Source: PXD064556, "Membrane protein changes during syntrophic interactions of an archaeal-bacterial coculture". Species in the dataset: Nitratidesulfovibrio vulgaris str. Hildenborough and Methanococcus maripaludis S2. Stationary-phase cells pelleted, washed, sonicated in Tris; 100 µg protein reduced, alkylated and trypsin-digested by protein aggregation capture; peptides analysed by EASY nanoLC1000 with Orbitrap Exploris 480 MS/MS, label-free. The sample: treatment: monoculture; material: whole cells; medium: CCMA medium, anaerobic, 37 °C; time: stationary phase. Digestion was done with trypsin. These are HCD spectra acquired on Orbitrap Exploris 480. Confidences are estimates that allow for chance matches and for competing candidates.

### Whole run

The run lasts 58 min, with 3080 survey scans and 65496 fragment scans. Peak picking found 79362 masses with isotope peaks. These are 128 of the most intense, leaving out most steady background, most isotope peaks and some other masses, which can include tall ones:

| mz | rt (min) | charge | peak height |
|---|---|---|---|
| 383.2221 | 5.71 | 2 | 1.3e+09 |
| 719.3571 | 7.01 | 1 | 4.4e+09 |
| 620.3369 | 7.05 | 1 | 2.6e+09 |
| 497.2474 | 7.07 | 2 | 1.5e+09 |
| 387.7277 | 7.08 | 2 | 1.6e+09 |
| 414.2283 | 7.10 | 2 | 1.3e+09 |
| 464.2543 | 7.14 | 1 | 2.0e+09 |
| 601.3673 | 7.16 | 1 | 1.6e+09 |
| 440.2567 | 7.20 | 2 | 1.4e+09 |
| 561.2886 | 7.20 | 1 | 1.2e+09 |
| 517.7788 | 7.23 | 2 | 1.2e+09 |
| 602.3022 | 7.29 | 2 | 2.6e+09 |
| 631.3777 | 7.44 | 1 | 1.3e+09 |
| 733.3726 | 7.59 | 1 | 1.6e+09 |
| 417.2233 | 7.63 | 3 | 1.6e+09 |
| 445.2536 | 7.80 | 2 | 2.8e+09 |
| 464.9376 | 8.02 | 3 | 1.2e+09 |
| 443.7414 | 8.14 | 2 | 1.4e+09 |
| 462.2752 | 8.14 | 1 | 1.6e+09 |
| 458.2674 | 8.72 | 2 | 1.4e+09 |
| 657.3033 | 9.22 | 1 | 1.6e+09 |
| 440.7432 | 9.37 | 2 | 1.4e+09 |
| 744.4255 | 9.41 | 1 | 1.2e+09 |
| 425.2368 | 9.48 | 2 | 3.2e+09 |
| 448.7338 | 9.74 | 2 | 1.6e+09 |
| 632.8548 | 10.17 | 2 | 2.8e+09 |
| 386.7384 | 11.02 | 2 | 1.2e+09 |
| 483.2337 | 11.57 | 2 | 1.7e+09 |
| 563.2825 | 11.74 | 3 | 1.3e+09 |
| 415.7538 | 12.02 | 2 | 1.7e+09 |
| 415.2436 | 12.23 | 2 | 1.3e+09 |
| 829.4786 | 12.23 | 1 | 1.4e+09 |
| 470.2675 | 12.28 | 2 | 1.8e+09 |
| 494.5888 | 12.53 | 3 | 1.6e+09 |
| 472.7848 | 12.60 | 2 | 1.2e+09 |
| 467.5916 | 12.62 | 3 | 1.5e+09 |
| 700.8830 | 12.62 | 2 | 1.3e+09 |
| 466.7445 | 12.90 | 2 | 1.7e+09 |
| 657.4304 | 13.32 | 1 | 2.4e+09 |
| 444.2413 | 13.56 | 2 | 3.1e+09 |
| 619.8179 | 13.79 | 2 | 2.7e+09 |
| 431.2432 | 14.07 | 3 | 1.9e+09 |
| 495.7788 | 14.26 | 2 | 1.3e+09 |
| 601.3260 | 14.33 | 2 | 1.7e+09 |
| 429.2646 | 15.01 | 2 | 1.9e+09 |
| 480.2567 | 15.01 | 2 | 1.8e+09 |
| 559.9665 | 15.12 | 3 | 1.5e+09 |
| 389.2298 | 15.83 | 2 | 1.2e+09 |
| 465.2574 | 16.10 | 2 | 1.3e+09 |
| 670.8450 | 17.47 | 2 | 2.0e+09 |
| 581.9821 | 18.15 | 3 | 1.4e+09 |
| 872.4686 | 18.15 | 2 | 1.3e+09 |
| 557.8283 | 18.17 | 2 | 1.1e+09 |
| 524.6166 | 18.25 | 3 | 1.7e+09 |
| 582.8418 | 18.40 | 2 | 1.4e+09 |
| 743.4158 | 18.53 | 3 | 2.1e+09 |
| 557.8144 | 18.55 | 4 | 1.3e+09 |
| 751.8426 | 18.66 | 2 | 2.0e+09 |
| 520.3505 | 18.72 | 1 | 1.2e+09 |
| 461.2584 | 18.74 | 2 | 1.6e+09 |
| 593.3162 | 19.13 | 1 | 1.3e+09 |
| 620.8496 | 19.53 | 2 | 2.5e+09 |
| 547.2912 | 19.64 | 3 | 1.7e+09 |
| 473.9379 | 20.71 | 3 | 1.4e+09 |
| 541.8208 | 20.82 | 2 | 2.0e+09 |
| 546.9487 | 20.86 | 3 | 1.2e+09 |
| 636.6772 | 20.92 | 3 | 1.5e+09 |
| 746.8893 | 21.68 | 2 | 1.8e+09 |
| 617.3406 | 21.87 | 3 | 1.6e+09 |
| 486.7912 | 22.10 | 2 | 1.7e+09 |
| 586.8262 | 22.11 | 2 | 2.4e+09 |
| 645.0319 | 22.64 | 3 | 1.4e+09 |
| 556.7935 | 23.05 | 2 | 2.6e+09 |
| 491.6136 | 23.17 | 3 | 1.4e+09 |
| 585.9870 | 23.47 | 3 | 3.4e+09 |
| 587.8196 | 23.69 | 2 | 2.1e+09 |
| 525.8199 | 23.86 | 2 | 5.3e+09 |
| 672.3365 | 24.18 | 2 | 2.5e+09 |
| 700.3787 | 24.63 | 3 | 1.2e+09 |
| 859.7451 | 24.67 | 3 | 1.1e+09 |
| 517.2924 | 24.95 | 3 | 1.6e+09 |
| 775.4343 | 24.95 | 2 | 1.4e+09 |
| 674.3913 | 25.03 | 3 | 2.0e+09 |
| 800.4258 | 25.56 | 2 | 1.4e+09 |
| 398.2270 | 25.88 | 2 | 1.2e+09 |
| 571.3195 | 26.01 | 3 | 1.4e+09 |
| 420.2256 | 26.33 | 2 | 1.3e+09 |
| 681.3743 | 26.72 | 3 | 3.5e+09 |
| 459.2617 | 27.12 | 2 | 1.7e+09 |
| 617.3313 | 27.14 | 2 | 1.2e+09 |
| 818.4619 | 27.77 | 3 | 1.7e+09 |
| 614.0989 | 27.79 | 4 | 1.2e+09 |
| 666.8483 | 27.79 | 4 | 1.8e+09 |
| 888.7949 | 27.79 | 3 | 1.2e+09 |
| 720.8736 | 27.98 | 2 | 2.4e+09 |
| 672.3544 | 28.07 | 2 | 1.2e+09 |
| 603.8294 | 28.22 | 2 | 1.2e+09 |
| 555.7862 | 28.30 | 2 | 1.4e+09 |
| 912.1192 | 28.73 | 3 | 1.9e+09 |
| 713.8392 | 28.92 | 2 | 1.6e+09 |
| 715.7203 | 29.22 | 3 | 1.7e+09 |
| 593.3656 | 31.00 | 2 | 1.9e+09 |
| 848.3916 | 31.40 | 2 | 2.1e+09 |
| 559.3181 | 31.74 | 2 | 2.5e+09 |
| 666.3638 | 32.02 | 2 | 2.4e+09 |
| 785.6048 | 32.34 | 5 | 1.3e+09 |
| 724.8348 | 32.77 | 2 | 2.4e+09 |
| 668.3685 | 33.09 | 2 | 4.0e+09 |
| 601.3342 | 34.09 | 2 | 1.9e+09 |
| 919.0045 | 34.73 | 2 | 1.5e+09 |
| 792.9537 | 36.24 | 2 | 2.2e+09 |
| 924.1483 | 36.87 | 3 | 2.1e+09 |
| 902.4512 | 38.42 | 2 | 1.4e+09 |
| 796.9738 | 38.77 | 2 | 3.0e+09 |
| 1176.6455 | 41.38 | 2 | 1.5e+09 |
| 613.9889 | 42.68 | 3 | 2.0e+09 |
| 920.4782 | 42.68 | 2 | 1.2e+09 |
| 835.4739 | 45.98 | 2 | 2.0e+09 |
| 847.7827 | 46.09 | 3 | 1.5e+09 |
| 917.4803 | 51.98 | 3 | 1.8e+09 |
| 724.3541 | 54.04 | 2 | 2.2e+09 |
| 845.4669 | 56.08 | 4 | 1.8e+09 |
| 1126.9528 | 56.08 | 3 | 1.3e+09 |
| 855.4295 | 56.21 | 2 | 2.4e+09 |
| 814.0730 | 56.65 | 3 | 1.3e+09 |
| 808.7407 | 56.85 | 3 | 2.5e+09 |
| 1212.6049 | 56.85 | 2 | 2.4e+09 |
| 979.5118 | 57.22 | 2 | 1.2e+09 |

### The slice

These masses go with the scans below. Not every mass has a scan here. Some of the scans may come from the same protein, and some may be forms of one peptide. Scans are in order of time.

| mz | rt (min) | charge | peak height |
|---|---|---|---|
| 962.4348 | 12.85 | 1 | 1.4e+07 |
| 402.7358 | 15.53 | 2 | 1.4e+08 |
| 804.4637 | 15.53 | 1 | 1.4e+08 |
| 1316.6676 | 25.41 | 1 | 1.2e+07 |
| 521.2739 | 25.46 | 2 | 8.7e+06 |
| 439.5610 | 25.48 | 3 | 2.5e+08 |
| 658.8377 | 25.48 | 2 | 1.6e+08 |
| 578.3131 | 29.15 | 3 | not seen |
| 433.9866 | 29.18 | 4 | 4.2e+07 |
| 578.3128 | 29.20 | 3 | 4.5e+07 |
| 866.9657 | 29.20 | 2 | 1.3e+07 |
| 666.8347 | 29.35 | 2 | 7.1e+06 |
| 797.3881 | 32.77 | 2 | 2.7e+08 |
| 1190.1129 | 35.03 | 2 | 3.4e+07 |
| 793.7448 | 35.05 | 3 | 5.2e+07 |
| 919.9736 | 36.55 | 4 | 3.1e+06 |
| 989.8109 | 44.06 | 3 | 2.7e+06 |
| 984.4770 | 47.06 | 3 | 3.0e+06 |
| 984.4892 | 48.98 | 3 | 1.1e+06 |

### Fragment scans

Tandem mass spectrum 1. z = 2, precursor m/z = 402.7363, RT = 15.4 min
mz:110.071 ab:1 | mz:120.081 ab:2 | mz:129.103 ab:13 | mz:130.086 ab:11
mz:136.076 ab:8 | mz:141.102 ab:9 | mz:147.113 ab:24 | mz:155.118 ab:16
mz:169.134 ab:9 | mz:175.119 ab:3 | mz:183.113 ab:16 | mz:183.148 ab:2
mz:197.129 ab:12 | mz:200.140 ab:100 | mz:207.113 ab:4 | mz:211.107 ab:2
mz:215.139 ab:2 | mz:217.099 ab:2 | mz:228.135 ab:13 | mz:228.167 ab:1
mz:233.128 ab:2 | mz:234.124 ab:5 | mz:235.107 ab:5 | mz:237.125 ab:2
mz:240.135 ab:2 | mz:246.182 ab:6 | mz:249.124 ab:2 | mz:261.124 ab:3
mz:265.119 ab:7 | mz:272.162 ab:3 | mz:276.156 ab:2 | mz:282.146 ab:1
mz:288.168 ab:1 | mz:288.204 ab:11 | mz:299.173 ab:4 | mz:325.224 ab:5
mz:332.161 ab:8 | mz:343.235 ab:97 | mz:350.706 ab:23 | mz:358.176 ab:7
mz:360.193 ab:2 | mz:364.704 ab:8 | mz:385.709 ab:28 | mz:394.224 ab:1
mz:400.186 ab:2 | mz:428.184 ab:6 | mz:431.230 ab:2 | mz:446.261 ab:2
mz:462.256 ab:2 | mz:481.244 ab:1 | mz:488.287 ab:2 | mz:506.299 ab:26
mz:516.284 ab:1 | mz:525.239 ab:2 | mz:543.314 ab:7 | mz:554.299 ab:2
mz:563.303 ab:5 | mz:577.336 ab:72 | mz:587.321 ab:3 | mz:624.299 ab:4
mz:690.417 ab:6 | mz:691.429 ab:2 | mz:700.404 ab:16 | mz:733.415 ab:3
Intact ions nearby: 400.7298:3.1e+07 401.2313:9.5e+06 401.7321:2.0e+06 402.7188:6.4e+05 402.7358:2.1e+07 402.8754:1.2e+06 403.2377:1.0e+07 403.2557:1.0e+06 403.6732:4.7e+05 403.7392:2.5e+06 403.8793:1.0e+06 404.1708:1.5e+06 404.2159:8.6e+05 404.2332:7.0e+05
Peak labels: 129.103 y1-H2O, 130.086 y1-NH3, 136.076 immonium Y, 147.113 y1, 169.134 int(PV-CO), 197.129 int(PV), 200.140 a2, 207.113 int(AY-CO), 211.107 b2-NH3, 228.135 b2, 233.128 int(YP-CO), 235.107 int(AY), 246.182 y2, 261.124 int(YP), 282.146 b3-NH3, 299.173 b3, 325.224 y3-H2O, 332.161 int(AYP), 343.235 y3, 360.193 int(YPV), 394.224 precursor-NH3++, 431.230 int(AYPV), 488.287 y4-H2O, 506.299 y4, 577.336 y5, 690.417 y6
Best hit: NIAYPVK 0.99

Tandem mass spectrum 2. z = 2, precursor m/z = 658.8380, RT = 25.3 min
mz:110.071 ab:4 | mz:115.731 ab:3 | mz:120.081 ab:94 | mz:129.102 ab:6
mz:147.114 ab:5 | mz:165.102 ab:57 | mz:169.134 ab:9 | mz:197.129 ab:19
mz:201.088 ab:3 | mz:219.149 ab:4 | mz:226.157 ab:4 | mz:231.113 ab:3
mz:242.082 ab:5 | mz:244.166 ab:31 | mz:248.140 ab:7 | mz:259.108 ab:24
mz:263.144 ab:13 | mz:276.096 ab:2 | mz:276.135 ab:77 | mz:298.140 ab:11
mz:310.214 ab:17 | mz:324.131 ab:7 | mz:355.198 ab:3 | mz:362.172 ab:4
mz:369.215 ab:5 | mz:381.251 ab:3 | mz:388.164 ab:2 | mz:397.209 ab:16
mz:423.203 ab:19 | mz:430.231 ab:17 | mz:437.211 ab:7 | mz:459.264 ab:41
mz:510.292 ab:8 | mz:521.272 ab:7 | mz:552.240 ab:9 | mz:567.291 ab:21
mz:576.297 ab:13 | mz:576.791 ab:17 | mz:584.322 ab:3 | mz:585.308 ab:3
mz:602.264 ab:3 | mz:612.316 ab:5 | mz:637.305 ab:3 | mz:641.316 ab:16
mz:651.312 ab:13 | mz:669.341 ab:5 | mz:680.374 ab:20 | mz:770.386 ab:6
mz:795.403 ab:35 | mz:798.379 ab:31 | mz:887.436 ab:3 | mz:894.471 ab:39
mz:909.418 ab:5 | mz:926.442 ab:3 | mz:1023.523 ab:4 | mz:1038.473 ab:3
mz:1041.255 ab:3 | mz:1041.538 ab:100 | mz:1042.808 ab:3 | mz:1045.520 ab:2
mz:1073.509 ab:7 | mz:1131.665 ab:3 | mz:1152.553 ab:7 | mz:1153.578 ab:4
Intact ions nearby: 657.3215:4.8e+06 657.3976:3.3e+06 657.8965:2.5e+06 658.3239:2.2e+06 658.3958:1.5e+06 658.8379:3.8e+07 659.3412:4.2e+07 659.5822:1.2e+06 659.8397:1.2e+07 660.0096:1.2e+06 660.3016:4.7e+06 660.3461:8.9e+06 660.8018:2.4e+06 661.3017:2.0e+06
Peak labels: 110.071 immonium H, 120.081 immonium F, 129.102 y1-H2O, 147.114 y1, 226.157 y2-H2O, 244.166 y2, 248.140 a2, 259.108 b2-NH3, 276.135 b2, 324.131 int(HGE), 355.198 y3-H2O, 362.172 int(FVD), 423.203 b3, 430.231 y4, 521.272 y9++, 567.291 y5, 576.297 y10-H2O++, 576.791 y10-NH3++, 585.308 y10++, 637.305 b5, 680.374 y6, 795.403 y7, 887.436 b7, 894.471 y8, 1023.523 y9-H2O, 1041.538 y9, 1045.520 a9, 1073.509 b9, 1152.553 b10-H2O
Best hit: FQFVDIHGEPK 0.99

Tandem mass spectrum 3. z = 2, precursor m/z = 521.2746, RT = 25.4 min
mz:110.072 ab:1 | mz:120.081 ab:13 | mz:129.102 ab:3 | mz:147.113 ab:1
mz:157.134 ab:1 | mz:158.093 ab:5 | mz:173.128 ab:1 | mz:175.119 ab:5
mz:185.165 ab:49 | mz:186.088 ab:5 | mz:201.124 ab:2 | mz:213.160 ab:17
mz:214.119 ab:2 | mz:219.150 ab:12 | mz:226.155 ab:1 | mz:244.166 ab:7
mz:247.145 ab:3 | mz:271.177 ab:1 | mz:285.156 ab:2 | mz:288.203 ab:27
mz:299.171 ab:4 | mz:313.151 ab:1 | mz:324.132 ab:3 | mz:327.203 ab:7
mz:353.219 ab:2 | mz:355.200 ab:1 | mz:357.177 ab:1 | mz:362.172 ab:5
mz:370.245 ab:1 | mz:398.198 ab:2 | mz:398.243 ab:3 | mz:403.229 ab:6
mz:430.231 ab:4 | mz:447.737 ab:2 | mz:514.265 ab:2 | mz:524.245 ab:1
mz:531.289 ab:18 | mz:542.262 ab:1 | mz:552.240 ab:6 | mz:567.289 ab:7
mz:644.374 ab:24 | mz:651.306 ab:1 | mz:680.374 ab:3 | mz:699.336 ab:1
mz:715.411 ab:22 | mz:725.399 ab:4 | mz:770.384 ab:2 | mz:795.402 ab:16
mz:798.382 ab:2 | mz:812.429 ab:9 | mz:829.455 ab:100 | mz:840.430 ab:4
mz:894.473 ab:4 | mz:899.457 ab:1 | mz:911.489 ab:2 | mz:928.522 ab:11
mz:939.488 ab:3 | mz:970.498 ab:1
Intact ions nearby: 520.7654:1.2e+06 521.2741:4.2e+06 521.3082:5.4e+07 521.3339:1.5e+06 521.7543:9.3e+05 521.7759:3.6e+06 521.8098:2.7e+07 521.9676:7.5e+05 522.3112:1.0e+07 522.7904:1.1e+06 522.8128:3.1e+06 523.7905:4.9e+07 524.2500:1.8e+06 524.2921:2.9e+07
Against scan 2, this peptide measures about 275.13 Da lighter. The two peak together, so the shorter may have broken off the longer in the ion source. Shared peaks include that scan's y1, y2, y4, y5, y6, y7 and y8. Moved by the same mass, divided by the ion's charge: scan 2's b5 to 362.172 (b3 here), b9 to 798.382 (b7 here), y10++ to 447.737 (y8++ here).
Peak labels: 110.072 immonium H, 120.081 immonium F, 129.102 y1-H2O, 147.113 y1, 219.150 a2, 226.155 y2-H2O, 244.166 y2, 247.145 b2, 355.200 y3-H2O, 362.172 b3, 430.231 y4, 447.737 y8++, 567.289 y5, 680.374 y6, 770.384 a7, 795.402 y7, 798.382 b7, 894.473 y8
Best hit: FVDIHGEPK 0.99

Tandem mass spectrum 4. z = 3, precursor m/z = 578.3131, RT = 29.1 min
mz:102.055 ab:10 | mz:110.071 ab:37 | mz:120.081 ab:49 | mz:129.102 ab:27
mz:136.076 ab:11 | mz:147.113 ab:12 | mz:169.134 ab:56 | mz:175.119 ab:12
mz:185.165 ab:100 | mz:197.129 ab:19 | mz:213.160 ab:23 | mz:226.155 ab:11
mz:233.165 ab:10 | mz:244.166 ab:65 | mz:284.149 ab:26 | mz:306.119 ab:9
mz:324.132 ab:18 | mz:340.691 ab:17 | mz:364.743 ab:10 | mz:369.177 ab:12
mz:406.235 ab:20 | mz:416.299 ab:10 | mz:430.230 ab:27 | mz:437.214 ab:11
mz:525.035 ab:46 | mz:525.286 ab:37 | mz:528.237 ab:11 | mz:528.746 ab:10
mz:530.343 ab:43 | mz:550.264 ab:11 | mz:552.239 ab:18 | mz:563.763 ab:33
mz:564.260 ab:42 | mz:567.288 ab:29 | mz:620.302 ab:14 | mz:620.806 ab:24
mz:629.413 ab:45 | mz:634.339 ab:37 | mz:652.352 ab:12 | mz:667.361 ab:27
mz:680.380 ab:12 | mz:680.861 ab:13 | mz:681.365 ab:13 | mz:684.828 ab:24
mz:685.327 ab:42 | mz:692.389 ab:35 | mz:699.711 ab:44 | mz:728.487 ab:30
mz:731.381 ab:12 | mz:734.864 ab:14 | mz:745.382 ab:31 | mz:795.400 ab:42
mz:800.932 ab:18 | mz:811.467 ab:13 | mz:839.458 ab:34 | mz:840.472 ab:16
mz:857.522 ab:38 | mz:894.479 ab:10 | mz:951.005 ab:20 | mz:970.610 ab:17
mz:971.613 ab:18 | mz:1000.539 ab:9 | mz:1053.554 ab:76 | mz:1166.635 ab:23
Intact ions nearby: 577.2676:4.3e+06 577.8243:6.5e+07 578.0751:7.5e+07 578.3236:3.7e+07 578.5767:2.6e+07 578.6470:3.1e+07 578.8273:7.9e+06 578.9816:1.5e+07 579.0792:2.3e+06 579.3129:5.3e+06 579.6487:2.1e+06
Against scan 2, this peptide measures about 416.26 Da heavier. The peaks in common include scan 2's y1, y2, y4, y5, y6 and y7. Moved by the same mass: that scan's b2 to 692.389 (b5 here), b3 to 839.458 (b6 here), b5 to 1053.554 (b8 here).
Peak labels: 102.055 immonium E, 110.071 immonium H, 120.081 immonium F, 129.102 y1-H2O, 147.113 y1, 226.155 y2-H2O, 233.165 a2, 244.166 y2, 284.149 y5++, 306.119 int(HGE-H2O), 324.132 int(HGE), 340.691 y6++, 430.230 y4, 437.214 int(IHGE), 550.264 y5-NH3, 567.288 y5, 652.352 b10++, 680.380 y6, 680.861 b11++, 681.365 b11++ isotope, 692.389 b5, 745.382 b12++, 795.400 y7, 811.467 a6, 839.458 b6, 1053.554 b8, 1166.635 b9
Best hit: FIRFQFVDIHGEPK 0.99
Likely interfering peptide: VIPVGDKHEEYALEVVNKLR, 4+, precursor 577.82. Ions: 175.119 y1, 213.160 b2, 416.299 y3, 530.343 y4, 629.413 y5, 857.522 y7, 970.610 y8

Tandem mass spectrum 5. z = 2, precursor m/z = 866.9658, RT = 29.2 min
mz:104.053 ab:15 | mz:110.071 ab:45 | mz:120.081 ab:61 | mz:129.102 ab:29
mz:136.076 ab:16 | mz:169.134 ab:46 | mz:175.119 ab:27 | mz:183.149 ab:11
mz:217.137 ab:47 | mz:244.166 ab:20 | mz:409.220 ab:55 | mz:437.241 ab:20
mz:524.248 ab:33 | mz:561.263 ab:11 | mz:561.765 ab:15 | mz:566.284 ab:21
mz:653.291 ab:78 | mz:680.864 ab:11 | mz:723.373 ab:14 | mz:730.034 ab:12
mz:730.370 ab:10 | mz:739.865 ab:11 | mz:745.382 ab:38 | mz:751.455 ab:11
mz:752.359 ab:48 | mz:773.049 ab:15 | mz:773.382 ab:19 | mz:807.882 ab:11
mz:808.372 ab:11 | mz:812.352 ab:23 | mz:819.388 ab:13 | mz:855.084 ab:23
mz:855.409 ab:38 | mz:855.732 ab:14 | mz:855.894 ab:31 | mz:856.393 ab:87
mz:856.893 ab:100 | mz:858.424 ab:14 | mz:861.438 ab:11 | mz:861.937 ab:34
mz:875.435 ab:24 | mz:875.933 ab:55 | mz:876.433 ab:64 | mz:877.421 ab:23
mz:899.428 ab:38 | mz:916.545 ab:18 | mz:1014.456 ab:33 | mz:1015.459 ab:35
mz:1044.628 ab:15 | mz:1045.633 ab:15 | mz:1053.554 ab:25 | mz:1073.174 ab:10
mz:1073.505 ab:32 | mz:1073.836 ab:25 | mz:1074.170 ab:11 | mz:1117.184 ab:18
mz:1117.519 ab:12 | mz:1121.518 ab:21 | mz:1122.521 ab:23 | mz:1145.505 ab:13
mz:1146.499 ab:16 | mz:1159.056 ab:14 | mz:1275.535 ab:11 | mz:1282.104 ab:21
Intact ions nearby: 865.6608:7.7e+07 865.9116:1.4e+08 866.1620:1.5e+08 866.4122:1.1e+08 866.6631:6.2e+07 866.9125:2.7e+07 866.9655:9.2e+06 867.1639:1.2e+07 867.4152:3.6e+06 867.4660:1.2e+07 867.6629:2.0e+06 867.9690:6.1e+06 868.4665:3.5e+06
The same neutral mass as scan 4, at another charge and at about the same time. The peaks in common include that scan's b8, b11++, b12++ and y2.
Peak labels: 110.071 immonium H, 120.081 immonium F, 129.102 y1-H2O, 244.166 y2, 680.864 b11++, 745.382 b12++, 1053.554 b8
Best hit: FIRFQFVDIHGEPK 0.60
Likely interfering peptide: IMGHRQPGEDYKTVHPPLEEMDFVEDYAR, 4+, precursor 865.66. Ions: 175.119 y1, 409.220 y3, 524.248 y4, 653.291 y5, 723.373 b6, 752.359 y6, 899.428 y7, 1014.456 y8, 1121.518 b10

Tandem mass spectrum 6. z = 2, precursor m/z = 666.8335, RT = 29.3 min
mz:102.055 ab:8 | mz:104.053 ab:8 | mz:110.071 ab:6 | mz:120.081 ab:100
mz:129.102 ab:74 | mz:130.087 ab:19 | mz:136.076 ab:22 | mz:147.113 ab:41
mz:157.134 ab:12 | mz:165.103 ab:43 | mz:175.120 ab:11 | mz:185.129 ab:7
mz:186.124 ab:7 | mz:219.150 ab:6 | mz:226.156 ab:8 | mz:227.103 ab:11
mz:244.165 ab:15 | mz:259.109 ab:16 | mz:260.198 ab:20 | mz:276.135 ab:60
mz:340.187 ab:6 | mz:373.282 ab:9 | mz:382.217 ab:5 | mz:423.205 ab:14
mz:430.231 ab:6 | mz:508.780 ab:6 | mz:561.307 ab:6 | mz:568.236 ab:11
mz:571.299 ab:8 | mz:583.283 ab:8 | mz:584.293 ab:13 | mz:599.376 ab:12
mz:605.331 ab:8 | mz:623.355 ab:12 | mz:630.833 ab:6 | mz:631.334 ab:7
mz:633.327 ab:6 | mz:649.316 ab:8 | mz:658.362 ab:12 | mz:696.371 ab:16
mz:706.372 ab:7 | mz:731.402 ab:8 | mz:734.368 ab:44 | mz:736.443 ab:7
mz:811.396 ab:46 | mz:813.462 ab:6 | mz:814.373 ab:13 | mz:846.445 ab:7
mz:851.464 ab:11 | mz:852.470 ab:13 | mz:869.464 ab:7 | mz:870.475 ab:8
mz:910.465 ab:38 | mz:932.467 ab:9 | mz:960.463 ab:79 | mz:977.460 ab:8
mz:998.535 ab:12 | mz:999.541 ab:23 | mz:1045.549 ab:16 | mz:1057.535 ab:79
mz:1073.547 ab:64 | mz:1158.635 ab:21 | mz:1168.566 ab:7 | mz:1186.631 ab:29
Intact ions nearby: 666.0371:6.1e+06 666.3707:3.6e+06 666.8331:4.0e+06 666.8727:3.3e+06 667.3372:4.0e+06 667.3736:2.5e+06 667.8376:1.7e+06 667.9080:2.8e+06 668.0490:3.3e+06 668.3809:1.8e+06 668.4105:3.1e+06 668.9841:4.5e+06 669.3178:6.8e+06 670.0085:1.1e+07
Compared with scan 2, the neutral mass is about 15.99 Da heavier. Recurring here: scan 2's b2, b3, y1, y2 and y4. Shifted by that mass: scan 2's y5 to 583.283, y6 to 696.371, y7 to 811.396, y8 to 910.465, y9 to 1057.535.
Peak labels: 102.055 immonium E, 110.071 immonium H, 120.081 immonium F, 129.102 y1-H2O, 130.087 y1-NH3, 147.113 y1, 226.156 y2-H2O, 227.103 int(EP), 244.165 y2, 259.109 b2-NH3, 276.135 b2, 423.205 b3, 430.231 y4, 583.283 y5, 584.293 y10-H2O++, 696.371 y6, 811.396 y7, 910.465 y8, 932.467 a8, 960.463 b8, 1057.535 y9
Best hit: FQFVDIH(+15.99)GEPK 0.90

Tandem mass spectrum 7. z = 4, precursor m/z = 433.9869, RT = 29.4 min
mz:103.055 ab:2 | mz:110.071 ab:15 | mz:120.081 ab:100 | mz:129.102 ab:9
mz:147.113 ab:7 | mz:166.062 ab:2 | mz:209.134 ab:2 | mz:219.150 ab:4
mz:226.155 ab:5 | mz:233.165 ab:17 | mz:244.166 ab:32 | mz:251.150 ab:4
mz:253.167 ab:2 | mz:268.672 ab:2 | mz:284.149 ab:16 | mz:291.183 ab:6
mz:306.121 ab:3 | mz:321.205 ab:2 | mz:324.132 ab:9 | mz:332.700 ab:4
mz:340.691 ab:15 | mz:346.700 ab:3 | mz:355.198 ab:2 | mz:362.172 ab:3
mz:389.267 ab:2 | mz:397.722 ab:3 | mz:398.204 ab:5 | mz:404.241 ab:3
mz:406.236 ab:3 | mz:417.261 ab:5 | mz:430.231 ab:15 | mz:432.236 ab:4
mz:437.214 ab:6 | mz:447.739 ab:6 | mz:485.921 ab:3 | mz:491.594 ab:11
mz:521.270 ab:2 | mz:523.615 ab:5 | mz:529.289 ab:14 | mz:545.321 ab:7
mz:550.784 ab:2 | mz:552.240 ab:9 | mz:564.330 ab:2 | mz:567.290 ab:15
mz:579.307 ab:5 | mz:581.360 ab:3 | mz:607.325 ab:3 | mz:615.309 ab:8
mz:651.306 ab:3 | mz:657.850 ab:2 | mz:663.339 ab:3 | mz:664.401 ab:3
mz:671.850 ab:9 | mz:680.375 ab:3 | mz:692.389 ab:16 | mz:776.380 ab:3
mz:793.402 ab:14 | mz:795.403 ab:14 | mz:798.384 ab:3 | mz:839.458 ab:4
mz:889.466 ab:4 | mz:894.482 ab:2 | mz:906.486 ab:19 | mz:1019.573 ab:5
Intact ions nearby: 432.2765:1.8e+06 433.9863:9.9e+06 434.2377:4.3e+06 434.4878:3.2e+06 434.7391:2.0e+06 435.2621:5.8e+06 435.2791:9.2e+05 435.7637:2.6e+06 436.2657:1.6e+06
The same neutral mass as scan 4, in a different charge state and at about the same time. Recurring here: scan 4's y1, y2, y4, y5, y5++, y6, y6++ and y7.
Peak labels: 110.071 immonium H, 120.081 immonium F, 129.102 y1-H2O, 147.113 y1, 209.134 b3++, 226.155 y2-H2O, 233.165 a2, 244.166 y2, 251.150 int(IH), 284.149 y5++, 306.121 int(HGE-H2O), 324.132 int(HGE), 340.691 y6++, 346.700 b5++, 355.198 y3-H2O, 362.172 int(FVD), 389.267 a3, 398.204 y7++, 417.261 b3, 430.231 y4, 432.236 int(RFQ), 437.214 int(IHGE), 447.739 y8++, 491.594 y12+++, 521.270 y9++, 529.289 y13+++, 545.321 int(IRFQ), 564.330 b4, 567.290 y5, 579.307 int(RFQF), 680.375 y6, 692.389 b5, 795.403 y7, 839.458 b6
Best hit: FIRFQFVDIHGEPK 0.99

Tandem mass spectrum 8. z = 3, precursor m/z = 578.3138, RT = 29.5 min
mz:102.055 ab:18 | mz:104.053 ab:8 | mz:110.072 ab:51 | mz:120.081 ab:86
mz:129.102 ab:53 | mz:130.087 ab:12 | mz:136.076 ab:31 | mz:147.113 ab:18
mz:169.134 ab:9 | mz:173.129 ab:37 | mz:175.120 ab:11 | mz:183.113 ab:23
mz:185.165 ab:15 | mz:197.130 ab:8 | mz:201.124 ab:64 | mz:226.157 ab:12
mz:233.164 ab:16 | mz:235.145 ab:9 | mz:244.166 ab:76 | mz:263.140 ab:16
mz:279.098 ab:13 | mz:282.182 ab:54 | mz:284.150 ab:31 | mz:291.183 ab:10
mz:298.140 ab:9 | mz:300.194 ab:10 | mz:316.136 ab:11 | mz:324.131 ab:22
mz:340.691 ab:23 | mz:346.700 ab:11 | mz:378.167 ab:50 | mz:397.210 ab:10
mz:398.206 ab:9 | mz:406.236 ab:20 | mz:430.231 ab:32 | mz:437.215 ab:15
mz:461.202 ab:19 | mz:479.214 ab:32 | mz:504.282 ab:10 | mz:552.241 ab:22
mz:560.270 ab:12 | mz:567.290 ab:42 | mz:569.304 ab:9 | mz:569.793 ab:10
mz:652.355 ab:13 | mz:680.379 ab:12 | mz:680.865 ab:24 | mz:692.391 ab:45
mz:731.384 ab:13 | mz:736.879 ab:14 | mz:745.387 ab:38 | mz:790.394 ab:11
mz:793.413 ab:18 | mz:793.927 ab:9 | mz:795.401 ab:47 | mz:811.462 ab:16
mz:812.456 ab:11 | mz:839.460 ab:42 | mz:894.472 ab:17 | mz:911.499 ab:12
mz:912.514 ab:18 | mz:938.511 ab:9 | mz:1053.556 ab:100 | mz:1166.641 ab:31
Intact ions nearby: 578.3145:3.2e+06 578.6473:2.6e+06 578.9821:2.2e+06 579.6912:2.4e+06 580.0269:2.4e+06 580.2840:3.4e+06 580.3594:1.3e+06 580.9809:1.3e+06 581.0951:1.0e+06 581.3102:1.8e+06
The same neutral mass as scan 7, in a different charge state and at about the same time. Recurring here: scan 7's y2, y4, y5, y5++, y6, y6++, y7 and y7++.
Peak labels: 102.055 immonium E, 110.072 immonium H, 120.081 immonium F, 129.102 y1-H2O, 130.087 y1-NH3, 147.113 y1, 226.157 y2-H2O, 233.164 a2, 244.166 y2, 284.150 y5++, 324.131 int(HGE), 340.691 y6++, 346.700 b5++, 398.206 y7++, 430.231 y4, 437.215 int(IHGE), 567.290 y5, 652.355 b10++, 680.379 y6, 680.865 b11++, 692.391 b5, 736.879 y12++, 745.387 b12++, 795.401 y7, 811.462 a6, 839.460 b6, 894.472 y8, 1053.556 b8, 1166.641 b9
Best hit: FIRFQFVDIHGEPK 0.99

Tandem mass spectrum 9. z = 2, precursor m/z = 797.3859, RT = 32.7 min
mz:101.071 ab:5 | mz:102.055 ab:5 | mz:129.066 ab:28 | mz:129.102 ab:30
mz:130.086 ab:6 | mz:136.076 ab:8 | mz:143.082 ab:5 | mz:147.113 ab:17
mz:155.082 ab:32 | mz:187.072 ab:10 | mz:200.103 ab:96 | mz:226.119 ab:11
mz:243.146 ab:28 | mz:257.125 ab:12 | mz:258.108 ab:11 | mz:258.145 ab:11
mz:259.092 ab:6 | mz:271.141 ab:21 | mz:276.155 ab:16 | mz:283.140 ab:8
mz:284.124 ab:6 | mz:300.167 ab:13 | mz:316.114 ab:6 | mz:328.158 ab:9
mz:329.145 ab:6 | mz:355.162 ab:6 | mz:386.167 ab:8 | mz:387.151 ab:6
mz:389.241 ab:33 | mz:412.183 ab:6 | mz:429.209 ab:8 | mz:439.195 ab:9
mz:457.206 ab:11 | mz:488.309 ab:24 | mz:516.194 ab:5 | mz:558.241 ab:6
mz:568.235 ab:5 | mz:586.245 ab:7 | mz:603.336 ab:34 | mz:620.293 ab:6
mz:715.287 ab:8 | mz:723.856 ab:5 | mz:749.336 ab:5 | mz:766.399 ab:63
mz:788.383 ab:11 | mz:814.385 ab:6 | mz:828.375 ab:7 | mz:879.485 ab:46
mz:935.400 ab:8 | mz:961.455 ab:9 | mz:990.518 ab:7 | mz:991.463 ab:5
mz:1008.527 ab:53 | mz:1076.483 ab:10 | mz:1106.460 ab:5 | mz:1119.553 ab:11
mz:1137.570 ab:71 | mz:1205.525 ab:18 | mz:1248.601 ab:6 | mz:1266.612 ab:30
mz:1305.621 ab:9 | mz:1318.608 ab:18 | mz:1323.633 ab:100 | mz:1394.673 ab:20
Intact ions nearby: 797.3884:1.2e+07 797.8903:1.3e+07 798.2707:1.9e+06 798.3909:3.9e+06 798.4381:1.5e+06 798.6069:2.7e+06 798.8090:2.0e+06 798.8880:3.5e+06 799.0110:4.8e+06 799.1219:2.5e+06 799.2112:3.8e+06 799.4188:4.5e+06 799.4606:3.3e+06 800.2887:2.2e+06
Peak labels: 101.071 a2, 102.055 immonium E, 129.066 b2, 129.102 y1-H2O, 130.086 y1-NH3, 136.076 immonium Y, 143.082 int(AA), 147.113 y1, 187.072 int(GE), 200.103 b3, 243.146 a4, 257.125 int(GAAG), 258.108 int(AGE), 258.145 y2-H2O, 259.092 int(EE), 271.141 b4, 276.155 y2, 300.167 a5, 316.114 int(GEE), 328.158 b5, 329.145 int(AAGE), 387.151 int(AGEE), 389.241 y3, 429.209 a6, 439.195 b6-H2O, 457.206 b6, 488.309 y4, 568.235 b7-H2O, 586.245 b7, 603.336 y5, 715.287 b8, 766.399 y6, 788.383 precursor-H2O++, 828.375 b9, 879.485 y7, 990.518 y8-H2O, 1008.527 y8, 1106.460 b11, 1119.553 y9-H2O, 1137.570 y9, 1205.525 b12, 1248.601 y10-H2O, 1266.612 y10, 1305.621 y11-H2O, 1318.608 b13, 1323.633 y11, 1394.673 y12
Best hit: AGAAGEEELYDVLEK 0.99

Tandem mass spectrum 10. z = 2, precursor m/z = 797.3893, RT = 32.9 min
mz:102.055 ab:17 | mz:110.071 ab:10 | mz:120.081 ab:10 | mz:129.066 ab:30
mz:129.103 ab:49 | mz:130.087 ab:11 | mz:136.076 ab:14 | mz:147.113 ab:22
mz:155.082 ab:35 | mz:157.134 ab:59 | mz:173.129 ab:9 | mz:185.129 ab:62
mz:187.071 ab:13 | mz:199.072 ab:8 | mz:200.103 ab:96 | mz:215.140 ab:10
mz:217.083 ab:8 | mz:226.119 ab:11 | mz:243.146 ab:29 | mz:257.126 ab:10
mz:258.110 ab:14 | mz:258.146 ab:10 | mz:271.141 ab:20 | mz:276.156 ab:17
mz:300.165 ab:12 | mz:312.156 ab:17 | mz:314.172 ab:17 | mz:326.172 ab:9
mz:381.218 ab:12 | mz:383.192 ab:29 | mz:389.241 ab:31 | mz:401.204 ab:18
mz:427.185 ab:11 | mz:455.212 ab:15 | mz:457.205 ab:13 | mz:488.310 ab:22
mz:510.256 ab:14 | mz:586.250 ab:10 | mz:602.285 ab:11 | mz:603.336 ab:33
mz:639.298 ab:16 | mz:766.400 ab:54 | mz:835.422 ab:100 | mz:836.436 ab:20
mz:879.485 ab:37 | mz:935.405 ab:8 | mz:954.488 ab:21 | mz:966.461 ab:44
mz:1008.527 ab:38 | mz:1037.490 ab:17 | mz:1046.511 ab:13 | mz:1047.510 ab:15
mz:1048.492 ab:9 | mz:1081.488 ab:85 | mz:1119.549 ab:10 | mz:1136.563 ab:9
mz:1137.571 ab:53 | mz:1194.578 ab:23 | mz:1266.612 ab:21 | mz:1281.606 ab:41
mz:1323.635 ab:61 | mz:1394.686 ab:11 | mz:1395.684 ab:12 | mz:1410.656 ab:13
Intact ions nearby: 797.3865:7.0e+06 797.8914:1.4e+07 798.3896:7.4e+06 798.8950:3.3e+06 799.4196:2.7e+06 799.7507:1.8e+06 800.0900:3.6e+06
The same precursor as scan 9 and at about the same time. Shared peaks include that scan's y4, y5, y6, y7, y8, y9, y10 and y11.
Peak labels: 102.055 immonium E, 129.066 b2, 129.103 y1-H2O, 130.087 y1-NH3, 136.076 immonium Y, 147.113 y1, 200.103 b3, 243.146 a4, 257.126 int(GAAG), 258.110 int(AGE), 258.146 y2-H2O, 271.141 b4, 276.156 y2, 389.241 y3, 457.205 b6, 488.310 y4, 586.250 b7, 603.336 y5, 766.400 y6, 879.485 y7, 1008.527 y8, 1137.571 y9, 1266.612 y10, 1323.635 y11
Best hit: AGAAGEEELYDVLEK 0.99

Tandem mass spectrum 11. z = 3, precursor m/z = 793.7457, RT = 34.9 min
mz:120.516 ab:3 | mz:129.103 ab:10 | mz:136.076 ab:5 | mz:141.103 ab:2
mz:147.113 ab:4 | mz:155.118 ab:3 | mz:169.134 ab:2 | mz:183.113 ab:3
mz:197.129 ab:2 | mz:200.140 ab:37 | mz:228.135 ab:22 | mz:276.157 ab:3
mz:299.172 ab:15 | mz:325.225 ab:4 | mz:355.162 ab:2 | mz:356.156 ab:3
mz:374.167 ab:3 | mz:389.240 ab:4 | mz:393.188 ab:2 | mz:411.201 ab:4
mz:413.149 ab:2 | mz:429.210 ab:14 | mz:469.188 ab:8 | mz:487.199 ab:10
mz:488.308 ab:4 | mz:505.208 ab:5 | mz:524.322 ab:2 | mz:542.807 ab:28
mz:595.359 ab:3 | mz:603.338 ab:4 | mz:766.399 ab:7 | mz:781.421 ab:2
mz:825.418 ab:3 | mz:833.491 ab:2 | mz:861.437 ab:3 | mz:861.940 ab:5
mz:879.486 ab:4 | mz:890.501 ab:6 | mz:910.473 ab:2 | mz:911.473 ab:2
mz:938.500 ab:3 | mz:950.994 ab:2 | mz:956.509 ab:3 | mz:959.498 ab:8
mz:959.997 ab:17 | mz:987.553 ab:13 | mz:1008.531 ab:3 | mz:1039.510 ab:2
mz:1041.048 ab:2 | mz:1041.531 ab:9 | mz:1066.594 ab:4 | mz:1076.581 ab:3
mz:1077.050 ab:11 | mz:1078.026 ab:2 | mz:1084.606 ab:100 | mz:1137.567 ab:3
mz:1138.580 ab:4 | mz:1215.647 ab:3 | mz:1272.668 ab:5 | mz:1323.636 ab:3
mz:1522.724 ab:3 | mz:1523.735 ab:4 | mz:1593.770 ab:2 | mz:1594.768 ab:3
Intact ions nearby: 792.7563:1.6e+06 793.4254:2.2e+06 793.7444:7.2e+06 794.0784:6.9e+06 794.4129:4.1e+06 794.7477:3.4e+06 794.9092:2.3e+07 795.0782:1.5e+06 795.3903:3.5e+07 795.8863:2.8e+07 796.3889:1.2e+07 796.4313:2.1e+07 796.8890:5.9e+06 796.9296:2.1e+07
Against scan 10, this peptide measures about 785.45 Da heavier. Recurring here: scan 10's y3, y4, y5, y6, y7, y8, y9 and y11.
Peak labels: 129.103 y1-H2O, 136.076 immonium Y, 147.113 y1, 200.140 a2, 228.135 b2, 276.157 y2, 299.172 b3, 325.225 int(PVK), 389.240 y3, 488.308 y4, 524.322 int(PVKAGA), 603.338 y5, 766.399 y6, 861.437 y16++, 861.940 y16++ isotope, 879.486 y7, 959.498 y18++, 959.997 y18++ isotope, 1008.531 y8, 1137.567 y9, 1323.636 y11, 1522.724 y14, 1523.735 y14 isotope, 1593.770 y15, 1594.768 y15 isotope
Best hit: NIAYPVKAGAAGEEELYDVLEK 0.99

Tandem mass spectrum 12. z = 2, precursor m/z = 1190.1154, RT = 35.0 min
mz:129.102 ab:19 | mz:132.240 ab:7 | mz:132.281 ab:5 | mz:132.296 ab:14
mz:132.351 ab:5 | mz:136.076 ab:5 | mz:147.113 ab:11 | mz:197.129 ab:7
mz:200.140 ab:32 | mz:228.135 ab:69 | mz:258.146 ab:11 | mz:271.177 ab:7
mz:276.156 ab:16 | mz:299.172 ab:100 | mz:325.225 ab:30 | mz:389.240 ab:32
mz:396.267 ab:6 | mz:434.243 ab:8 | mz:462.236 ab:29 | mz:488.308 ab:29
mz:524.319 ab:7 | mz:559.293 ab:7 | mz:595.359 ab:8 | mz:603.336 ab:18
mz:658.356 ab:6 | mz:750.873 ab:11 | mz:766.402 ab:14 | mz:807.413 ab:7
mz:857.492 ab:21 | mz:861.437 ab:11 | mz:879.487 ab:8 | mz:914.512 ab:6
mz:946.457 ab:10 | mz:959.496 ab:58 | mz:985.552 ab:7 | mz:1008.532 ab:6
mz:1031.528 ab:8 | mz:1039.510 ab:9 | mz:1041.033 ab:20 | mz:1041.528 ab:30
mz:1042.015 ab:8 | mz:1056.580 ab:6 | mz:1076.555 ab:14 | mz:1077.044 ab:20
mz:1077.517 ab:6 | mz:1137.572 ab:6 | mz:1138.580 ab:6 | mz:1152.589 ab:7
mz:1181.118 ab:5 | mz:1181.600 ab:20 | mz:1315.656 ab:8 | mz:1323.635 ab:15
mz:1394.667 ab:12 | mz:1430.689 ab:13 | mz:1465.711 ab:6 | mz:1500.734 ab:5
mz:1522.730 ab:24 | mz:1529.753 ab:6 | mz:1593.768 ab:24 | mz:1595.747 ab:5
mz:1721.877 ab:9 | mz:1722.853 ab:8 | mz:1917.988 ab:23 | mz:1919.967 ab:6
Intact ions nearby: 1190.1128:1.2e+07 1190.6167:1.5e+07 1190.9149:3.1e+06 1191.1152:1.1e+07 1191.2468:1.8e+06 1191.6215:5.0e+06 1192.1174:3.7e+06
The same neutral mass as scan 11, in a different charge state and at about the same time. The peaks in common include that scan's y7, y8, y9, y11, y14, y15, y16++ and y18++.
Peak labels: 129.102 y1-H2O, 136.076 immonium Y, 147.113 y1, 197.129 int(PV), 200.140 a2, 228.135 b2, 258.146 y2-H2O, 271.177 a3, 276.156 y2, 299.172 b3, 325.225 int(PVK), 389.240 y3, 434.243 a4, 462.236 b4, 488.308 y4, 524.319 int(PVKAGA), 559.293 b5, 603.336 y5, 658.356 b6, 750.873 b15++, 766.402 y6, 807.413 b16++, 857.492 b8, 861.437 y16++, 879.487 y7, 914.512 b9, 946.457 b18++, 959.496 y18++, 985.552 b10, 1008.532 y8, 1041.033 y19++, 1041.528 y19++ isotope, 1056.580 b11, 1076.555 y20++, 1137.572 y9, 1138.580 y9 isotope, 1181.118 precursor-H2O++, 1181.600 precursor-NH3++, 1323.635 y11, 1394.667 y12, 1465.711 y13, 1500.734 b15, 1522.730 y14, 1593.768 y15, 1721.877 y16, 1917.988 y18
Best hit: NIAYPVKAGAAGEEELYDVLEK 0.99

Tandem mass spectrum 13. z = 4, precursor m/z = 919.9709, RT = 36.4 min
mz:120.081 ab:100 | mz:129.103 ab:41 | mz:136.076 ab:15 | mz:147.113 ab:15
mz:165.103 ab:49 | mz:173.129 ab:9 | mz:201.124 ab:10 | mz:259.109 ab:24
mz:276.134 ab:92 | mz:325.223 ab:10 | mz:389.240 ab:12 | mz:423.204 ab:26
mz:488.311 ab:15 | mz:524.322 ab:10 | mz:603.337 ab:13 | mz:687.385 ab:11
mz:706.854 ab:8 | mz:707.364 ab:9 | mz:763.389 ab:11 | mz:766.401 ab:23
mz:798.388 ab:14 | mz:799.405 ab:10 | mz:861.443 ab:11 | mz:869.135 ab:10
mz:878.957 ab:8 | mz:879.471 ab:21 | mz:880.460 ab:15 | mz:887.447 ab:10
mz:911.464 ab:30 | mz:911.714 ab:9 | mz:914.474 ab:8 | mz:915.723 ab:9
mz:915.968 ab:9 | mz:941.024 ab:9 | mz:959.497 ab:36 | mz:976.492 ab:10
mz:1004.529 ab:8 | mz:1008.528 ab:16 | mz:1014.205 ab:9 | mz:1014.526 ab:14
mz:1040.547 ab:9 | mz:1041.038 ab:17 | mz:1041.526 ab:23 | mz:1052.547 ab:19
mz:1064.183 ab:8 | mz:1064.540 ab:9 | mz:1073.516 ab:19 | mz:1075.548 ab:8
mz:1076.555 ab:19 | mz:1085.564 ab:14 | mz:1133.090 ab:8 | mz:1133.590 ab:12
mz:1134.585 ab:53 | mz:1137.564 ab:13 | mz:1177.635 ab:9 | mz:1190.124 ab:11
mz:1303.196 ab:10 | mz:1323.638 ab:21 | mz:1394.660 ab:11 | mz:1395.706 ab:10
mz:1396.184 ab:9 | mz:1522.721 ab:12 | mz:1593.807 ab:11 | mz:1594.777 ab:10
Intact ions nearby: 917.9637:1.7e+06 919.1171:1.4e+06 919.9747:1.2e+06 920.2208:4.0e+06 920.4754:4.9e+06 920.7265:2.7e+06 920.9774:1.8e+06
Against scan 12, the neutral mass is about 1297.64 Da heavier. Recurring here: that scan's y9, y11, y12, y14, y16++, y18++, y19++ and y20++.
Peak labels: 120.081 immonium F, 129.103 y1-H2O, 136.076 immonium Y, 147.113 y1, 259.109 b2-NH3, 276.134 b2, 325.223 int(PVK), 389.240 y3, 423.204 b3, 488.311 y4, 524.322 int(PKNIA), 603.337 y5, 687.385 int(PKNIAY), 706.854 b12++, 763.389 b13++, 766.401 y6, 861.443 y16++, 879.471 y7, 880.460 b15++, 887.447 b7, 915.723 precursor-NH3++++, 915.968 precursor-NH3++++ isotope, 959.497 y18++, 976.492 y27+++, 1008.528 y8, 1014.205 y28+++, 1041.038 y19++, 1052.547 y29+++, 1073.516 b9, 1076.555 y20++, 1085.564 y30+++, 1133.090 y21++, 1133.590 b21-NH3++, 1134.585 b31+++, 1137.564 y9, 1177.635 b22++, 1190.124 y22++, 1323.638 y11, 1394.660 y12, 1395.706 y26++, 1522.721 y14
Best hit: FQFVDIHGEPKNIAYPVKAGAAGEEELYDVLEK 0.99

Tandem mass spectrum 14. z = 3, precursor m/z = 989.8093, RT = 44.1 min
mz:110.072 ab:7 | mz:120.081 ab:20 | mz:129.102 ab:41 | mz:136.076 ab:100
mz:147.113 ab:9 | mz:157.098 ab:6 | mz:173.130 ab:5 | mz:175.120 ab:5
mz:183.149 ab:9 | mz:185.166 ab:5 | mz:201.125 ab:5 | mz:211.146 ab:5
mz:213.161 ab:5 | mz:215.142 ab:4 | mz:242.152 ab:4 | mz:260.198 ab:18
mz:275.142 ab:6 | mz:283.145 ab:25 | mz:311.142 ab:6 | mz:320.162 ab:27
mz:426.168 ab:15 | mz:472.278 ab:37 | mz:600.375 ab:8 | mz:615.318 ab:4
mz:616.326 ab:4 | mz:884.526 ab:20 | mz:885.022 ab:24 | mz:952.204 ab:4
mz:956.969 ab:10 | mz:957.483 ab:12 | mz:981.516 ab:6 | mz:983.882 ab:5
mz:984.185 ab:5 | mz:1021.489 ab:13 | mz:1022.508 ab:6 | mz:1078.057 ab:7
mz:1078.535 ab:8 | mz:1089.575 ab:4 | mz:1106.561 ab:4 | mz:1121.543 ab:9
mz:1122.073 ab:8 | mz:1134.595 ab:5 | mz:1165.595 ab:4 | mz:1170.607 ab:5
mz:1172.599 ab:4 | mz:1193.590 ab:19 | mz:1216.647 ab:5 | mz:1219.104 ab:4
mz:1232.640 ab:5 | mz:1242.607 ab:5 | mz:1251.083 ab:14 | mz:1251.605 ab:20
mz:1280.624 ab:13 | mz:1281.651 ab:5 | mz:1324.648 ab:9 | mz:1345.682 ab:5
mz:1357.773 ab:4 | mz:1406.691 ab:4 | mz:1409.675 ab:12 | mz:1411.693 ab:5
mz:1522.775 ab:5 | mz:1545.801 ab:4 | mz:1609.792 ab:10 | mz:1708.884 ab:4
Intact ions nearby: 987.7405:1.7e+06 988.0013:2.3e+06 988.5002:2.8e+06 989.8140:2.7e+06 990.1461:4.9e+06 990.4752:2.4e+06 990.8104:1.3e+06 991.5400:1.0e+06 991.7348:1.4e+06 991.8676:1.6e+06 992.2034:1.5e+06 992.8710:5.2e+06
Peak labels: 120.081 immonium F, 129.102 a2, 136.076 immonium Y, 147.113 y1, 157.098 b2, 173.130 int(SI-CO), 201.125 int(SI), 260.198 y2, 283.145 int(YF-CO), 311.142 int(YF), 320.162 b3, 426.168 int(YFD), 472.278 y4, 600.375 y5, 956.969 y17++, 1021.489 y18++, 1078.057 y19++, 1106.561 y9, 1121.543 y20++, 1193.590 y10, 1219.104 y23-CH4SO++, 1251.083 y23++, 1280.624 y11, 1324.648 y24++, 1409.675 y12, 1522.775 y13, 1609.792 y14
Best hit: GVYFDGSSIEGFVSIESSDMM(+15.99)LKPDLK 0.50; alternatively GVYFDGSSIEGFVSIESSDM(+15.99)MLKPDLK 0.45
Positional isomers that this scan does not fully resolve.

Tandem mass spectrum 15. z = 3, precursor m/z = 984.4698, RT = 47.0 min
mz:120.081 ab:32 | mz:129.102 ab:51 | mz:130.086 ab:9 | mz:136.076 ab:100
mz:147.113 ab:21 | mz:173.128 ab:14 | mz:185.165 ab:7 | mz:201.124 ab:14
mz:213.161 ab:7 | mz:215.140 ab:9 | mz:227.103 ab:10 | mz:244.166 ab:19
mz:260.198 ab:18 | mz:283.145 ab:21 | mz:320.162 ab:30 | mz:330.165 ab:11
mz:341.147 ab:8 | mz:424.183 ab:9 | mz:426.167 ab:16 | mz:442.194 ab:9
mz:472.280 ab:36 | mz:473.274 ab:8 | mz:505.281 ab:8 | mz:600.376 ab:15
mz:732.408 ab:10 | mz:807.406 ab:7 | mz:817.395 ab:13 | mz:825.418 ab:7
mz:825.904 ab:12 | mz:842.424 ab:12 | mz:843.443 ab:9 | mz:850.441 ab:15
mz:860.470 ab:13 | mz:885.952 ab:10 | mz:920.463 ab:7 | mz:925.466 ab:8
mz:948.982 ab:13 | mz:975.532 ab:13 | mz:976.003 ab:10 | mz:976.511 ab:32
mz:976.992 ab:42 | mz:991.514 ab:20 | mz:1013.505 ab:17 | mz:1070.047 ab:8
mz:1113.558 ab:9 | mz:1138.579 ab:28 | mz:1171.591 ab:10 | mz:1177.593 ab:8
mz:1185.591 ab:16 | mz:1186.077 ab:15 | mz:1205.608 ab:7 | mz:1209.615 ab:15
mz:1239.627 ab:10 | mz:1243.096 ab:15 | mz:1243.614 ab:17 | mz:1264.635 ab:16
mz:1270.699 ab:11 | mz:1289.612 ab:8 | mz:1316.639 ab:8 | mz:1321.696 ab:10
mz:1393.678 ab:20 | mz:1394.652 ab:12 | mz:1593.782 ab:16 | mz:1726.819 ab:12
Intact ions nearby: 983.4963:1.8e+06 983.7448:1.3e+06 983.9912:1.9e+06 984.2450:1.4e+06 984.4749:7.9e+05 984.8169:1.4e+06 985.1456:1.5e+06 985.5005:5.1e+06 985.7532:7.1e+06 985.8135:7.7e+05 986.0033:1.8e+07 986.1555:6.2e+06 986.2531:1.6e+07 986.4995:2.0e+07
Peak labels: 120.081 immonium F, 129.102 a2, 130.086 y1-NH3, 136.076 immonium Y, 147.113 y1, 173.128 int(SI-CO), 201.124 int(SI), 260.198 y2, 320.162 b3, 330.165 int(SIE), 426.167 int(YFD), 472.280 y4, 600.376 y5, 920.463 y16++, 948.982 y17++, 975.532 y8, 1013.505 y18++, 1070.047 y19++, 1113.558 y20++, 1177.593 y10, 1185.591 y22++, 1243.096 y23++, 1264.635 y11, 1316.639 y24++, 1393.678 y12, 1394.652 b26-NH3++, 1593.782 y14
Best hit: GVYFDGSSIEGFVSIESSDMMLKPDLK 0.90

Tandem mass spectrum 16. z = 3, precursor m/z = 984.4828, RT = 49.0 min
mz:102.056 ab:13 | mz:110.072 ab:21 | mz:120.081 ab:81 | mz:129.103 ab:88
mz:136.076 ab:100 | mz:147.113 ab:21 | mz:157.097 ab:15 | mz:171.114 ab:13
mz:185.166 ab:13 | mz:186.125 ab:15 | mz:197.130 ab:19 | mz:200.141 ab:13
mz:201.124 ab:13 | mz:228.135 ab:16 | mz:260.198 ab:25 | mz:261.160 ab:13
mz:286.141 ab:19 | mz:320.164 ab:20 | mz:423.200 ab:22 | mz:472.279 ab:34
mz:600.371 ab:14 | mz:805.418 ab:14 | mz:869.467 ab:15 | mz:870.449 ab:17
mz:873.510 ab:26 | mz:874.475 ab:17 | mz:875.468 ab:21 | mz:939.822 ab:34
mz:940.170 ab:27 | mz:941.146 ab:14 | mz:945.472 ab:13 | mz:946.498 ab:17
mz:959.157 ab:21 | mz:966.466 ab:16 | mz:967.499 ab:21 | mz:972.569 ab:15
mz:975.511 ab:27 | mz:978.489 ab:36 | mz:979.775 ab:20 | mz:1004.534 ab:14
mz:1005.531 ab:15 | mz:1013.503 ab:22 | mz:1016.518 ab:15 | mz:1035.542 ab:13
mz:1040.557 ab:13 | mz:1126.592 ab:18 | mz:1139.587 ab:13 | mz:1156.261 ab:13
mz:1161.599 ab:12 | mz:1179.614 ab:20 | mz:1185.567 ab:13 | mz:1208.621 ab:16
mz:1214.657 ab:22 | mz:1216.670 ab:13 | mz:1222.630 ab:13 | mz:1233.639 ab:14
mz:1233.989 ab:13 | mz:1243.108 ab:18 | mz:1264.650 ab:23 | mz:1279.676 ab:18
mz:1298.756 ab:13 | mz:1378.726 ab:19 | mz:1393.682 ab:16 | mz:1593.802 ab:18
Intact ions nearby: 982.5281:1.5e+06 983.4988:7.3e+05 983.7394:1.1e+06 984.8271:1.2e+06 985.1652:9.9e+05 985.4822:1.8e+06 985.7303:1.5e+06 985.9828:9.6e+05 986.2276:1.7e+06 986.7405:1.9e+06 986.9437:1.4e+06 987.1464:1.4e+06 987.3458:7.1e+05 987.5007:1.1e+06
The same precursor as scan 15, but 2 min later. Shared peaks include scan 15's y4, y5, y11, y12, y14, y18++, y22++ and y23++.
Peak labels: 102.056 immonium E, 120.081 immonium F, 129.103 a2, 136.076 immonium Y, 147.113 y1, 157.097 b2, 201.124 int(SI), 260.198 y2, 320.164 b3, 472.279 y4, 600.371 y5, 978.489 precursor-H2O+++, 1013.503 y18++, 1185.567 y22++, 1243.108 y23++, 1264.650 y11, 1393.682 y12, 1593.802 y14
Best hit: GVYFDGSSIEGFVSIESSDMMLKPDLK 0.90

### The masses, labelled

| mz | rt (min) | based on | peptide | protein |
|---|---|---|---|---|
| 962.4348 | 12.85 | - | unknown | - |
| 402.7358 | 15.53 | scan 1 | NIAYPVK | glnA |
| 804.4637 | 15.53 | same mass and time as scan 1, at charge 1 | NIAYPVK | glnA |
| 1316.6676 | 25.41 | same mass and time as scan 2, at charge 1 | FQFVDIHGEPK | glnA |
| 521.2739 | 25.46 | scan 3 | FVDIHGEPK | glnA |
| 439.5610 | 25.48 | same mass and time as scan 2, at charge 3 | FQFVDIHGEPK | glnA |
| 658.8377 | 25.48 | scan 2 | FQFVDIHGEPK | glnA |
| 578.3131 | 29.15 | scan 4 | FIRFQFVDIHGEPK | glnA |
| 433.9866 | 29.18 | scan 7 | FIRFQFVDIHGEPK | glnA |
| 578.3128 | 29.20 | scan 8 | FIRFQFVDIHGEPK | glnA |
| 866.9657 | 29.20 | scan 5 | FIRFQFVDIHGEPK (uncertain) | glnA, if the peptide is right |
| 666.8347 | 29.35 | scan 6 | FQFVDIH(+15.99)GEPK | glnA |
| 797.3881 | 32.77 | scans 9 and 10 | AGAAGEEELYDVLEK | glnA |
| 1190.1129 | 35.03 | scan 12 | NIAYPVKAGAAGEEELYDVLEK | glnA |
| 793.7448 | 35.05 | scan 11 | NIAYPVKAGAAGEEELYDVLEK | glnA |
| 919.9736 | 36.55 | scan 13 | FQFVDIHGEPKNIAYPVKAGAAGEEELYDVLEK | glnA |
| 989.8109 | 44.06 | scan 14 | GVYFDGSSIEGFVSIESSDMM(+15.99)LKPDLK (site uncertain) | glnA |
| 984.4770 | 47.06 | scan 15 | GVYFDGSSIEGFVSIESSDMMLKPDLK | glnA |
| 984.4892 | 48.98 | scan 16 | GVYFDGSSIEGFVSIESSDMMLKPDLK | glnA |

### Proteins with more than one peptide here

- Scans 1, 2, 3, 4, 6, 7, 8, 9, 10, 11, 12, 13, 14, 15 and 16: 8 peptides of Glutamine synthetase (glnA, O59648). These scans cover residues 18-80 of its 446 residues. Scan 5 may belong here too.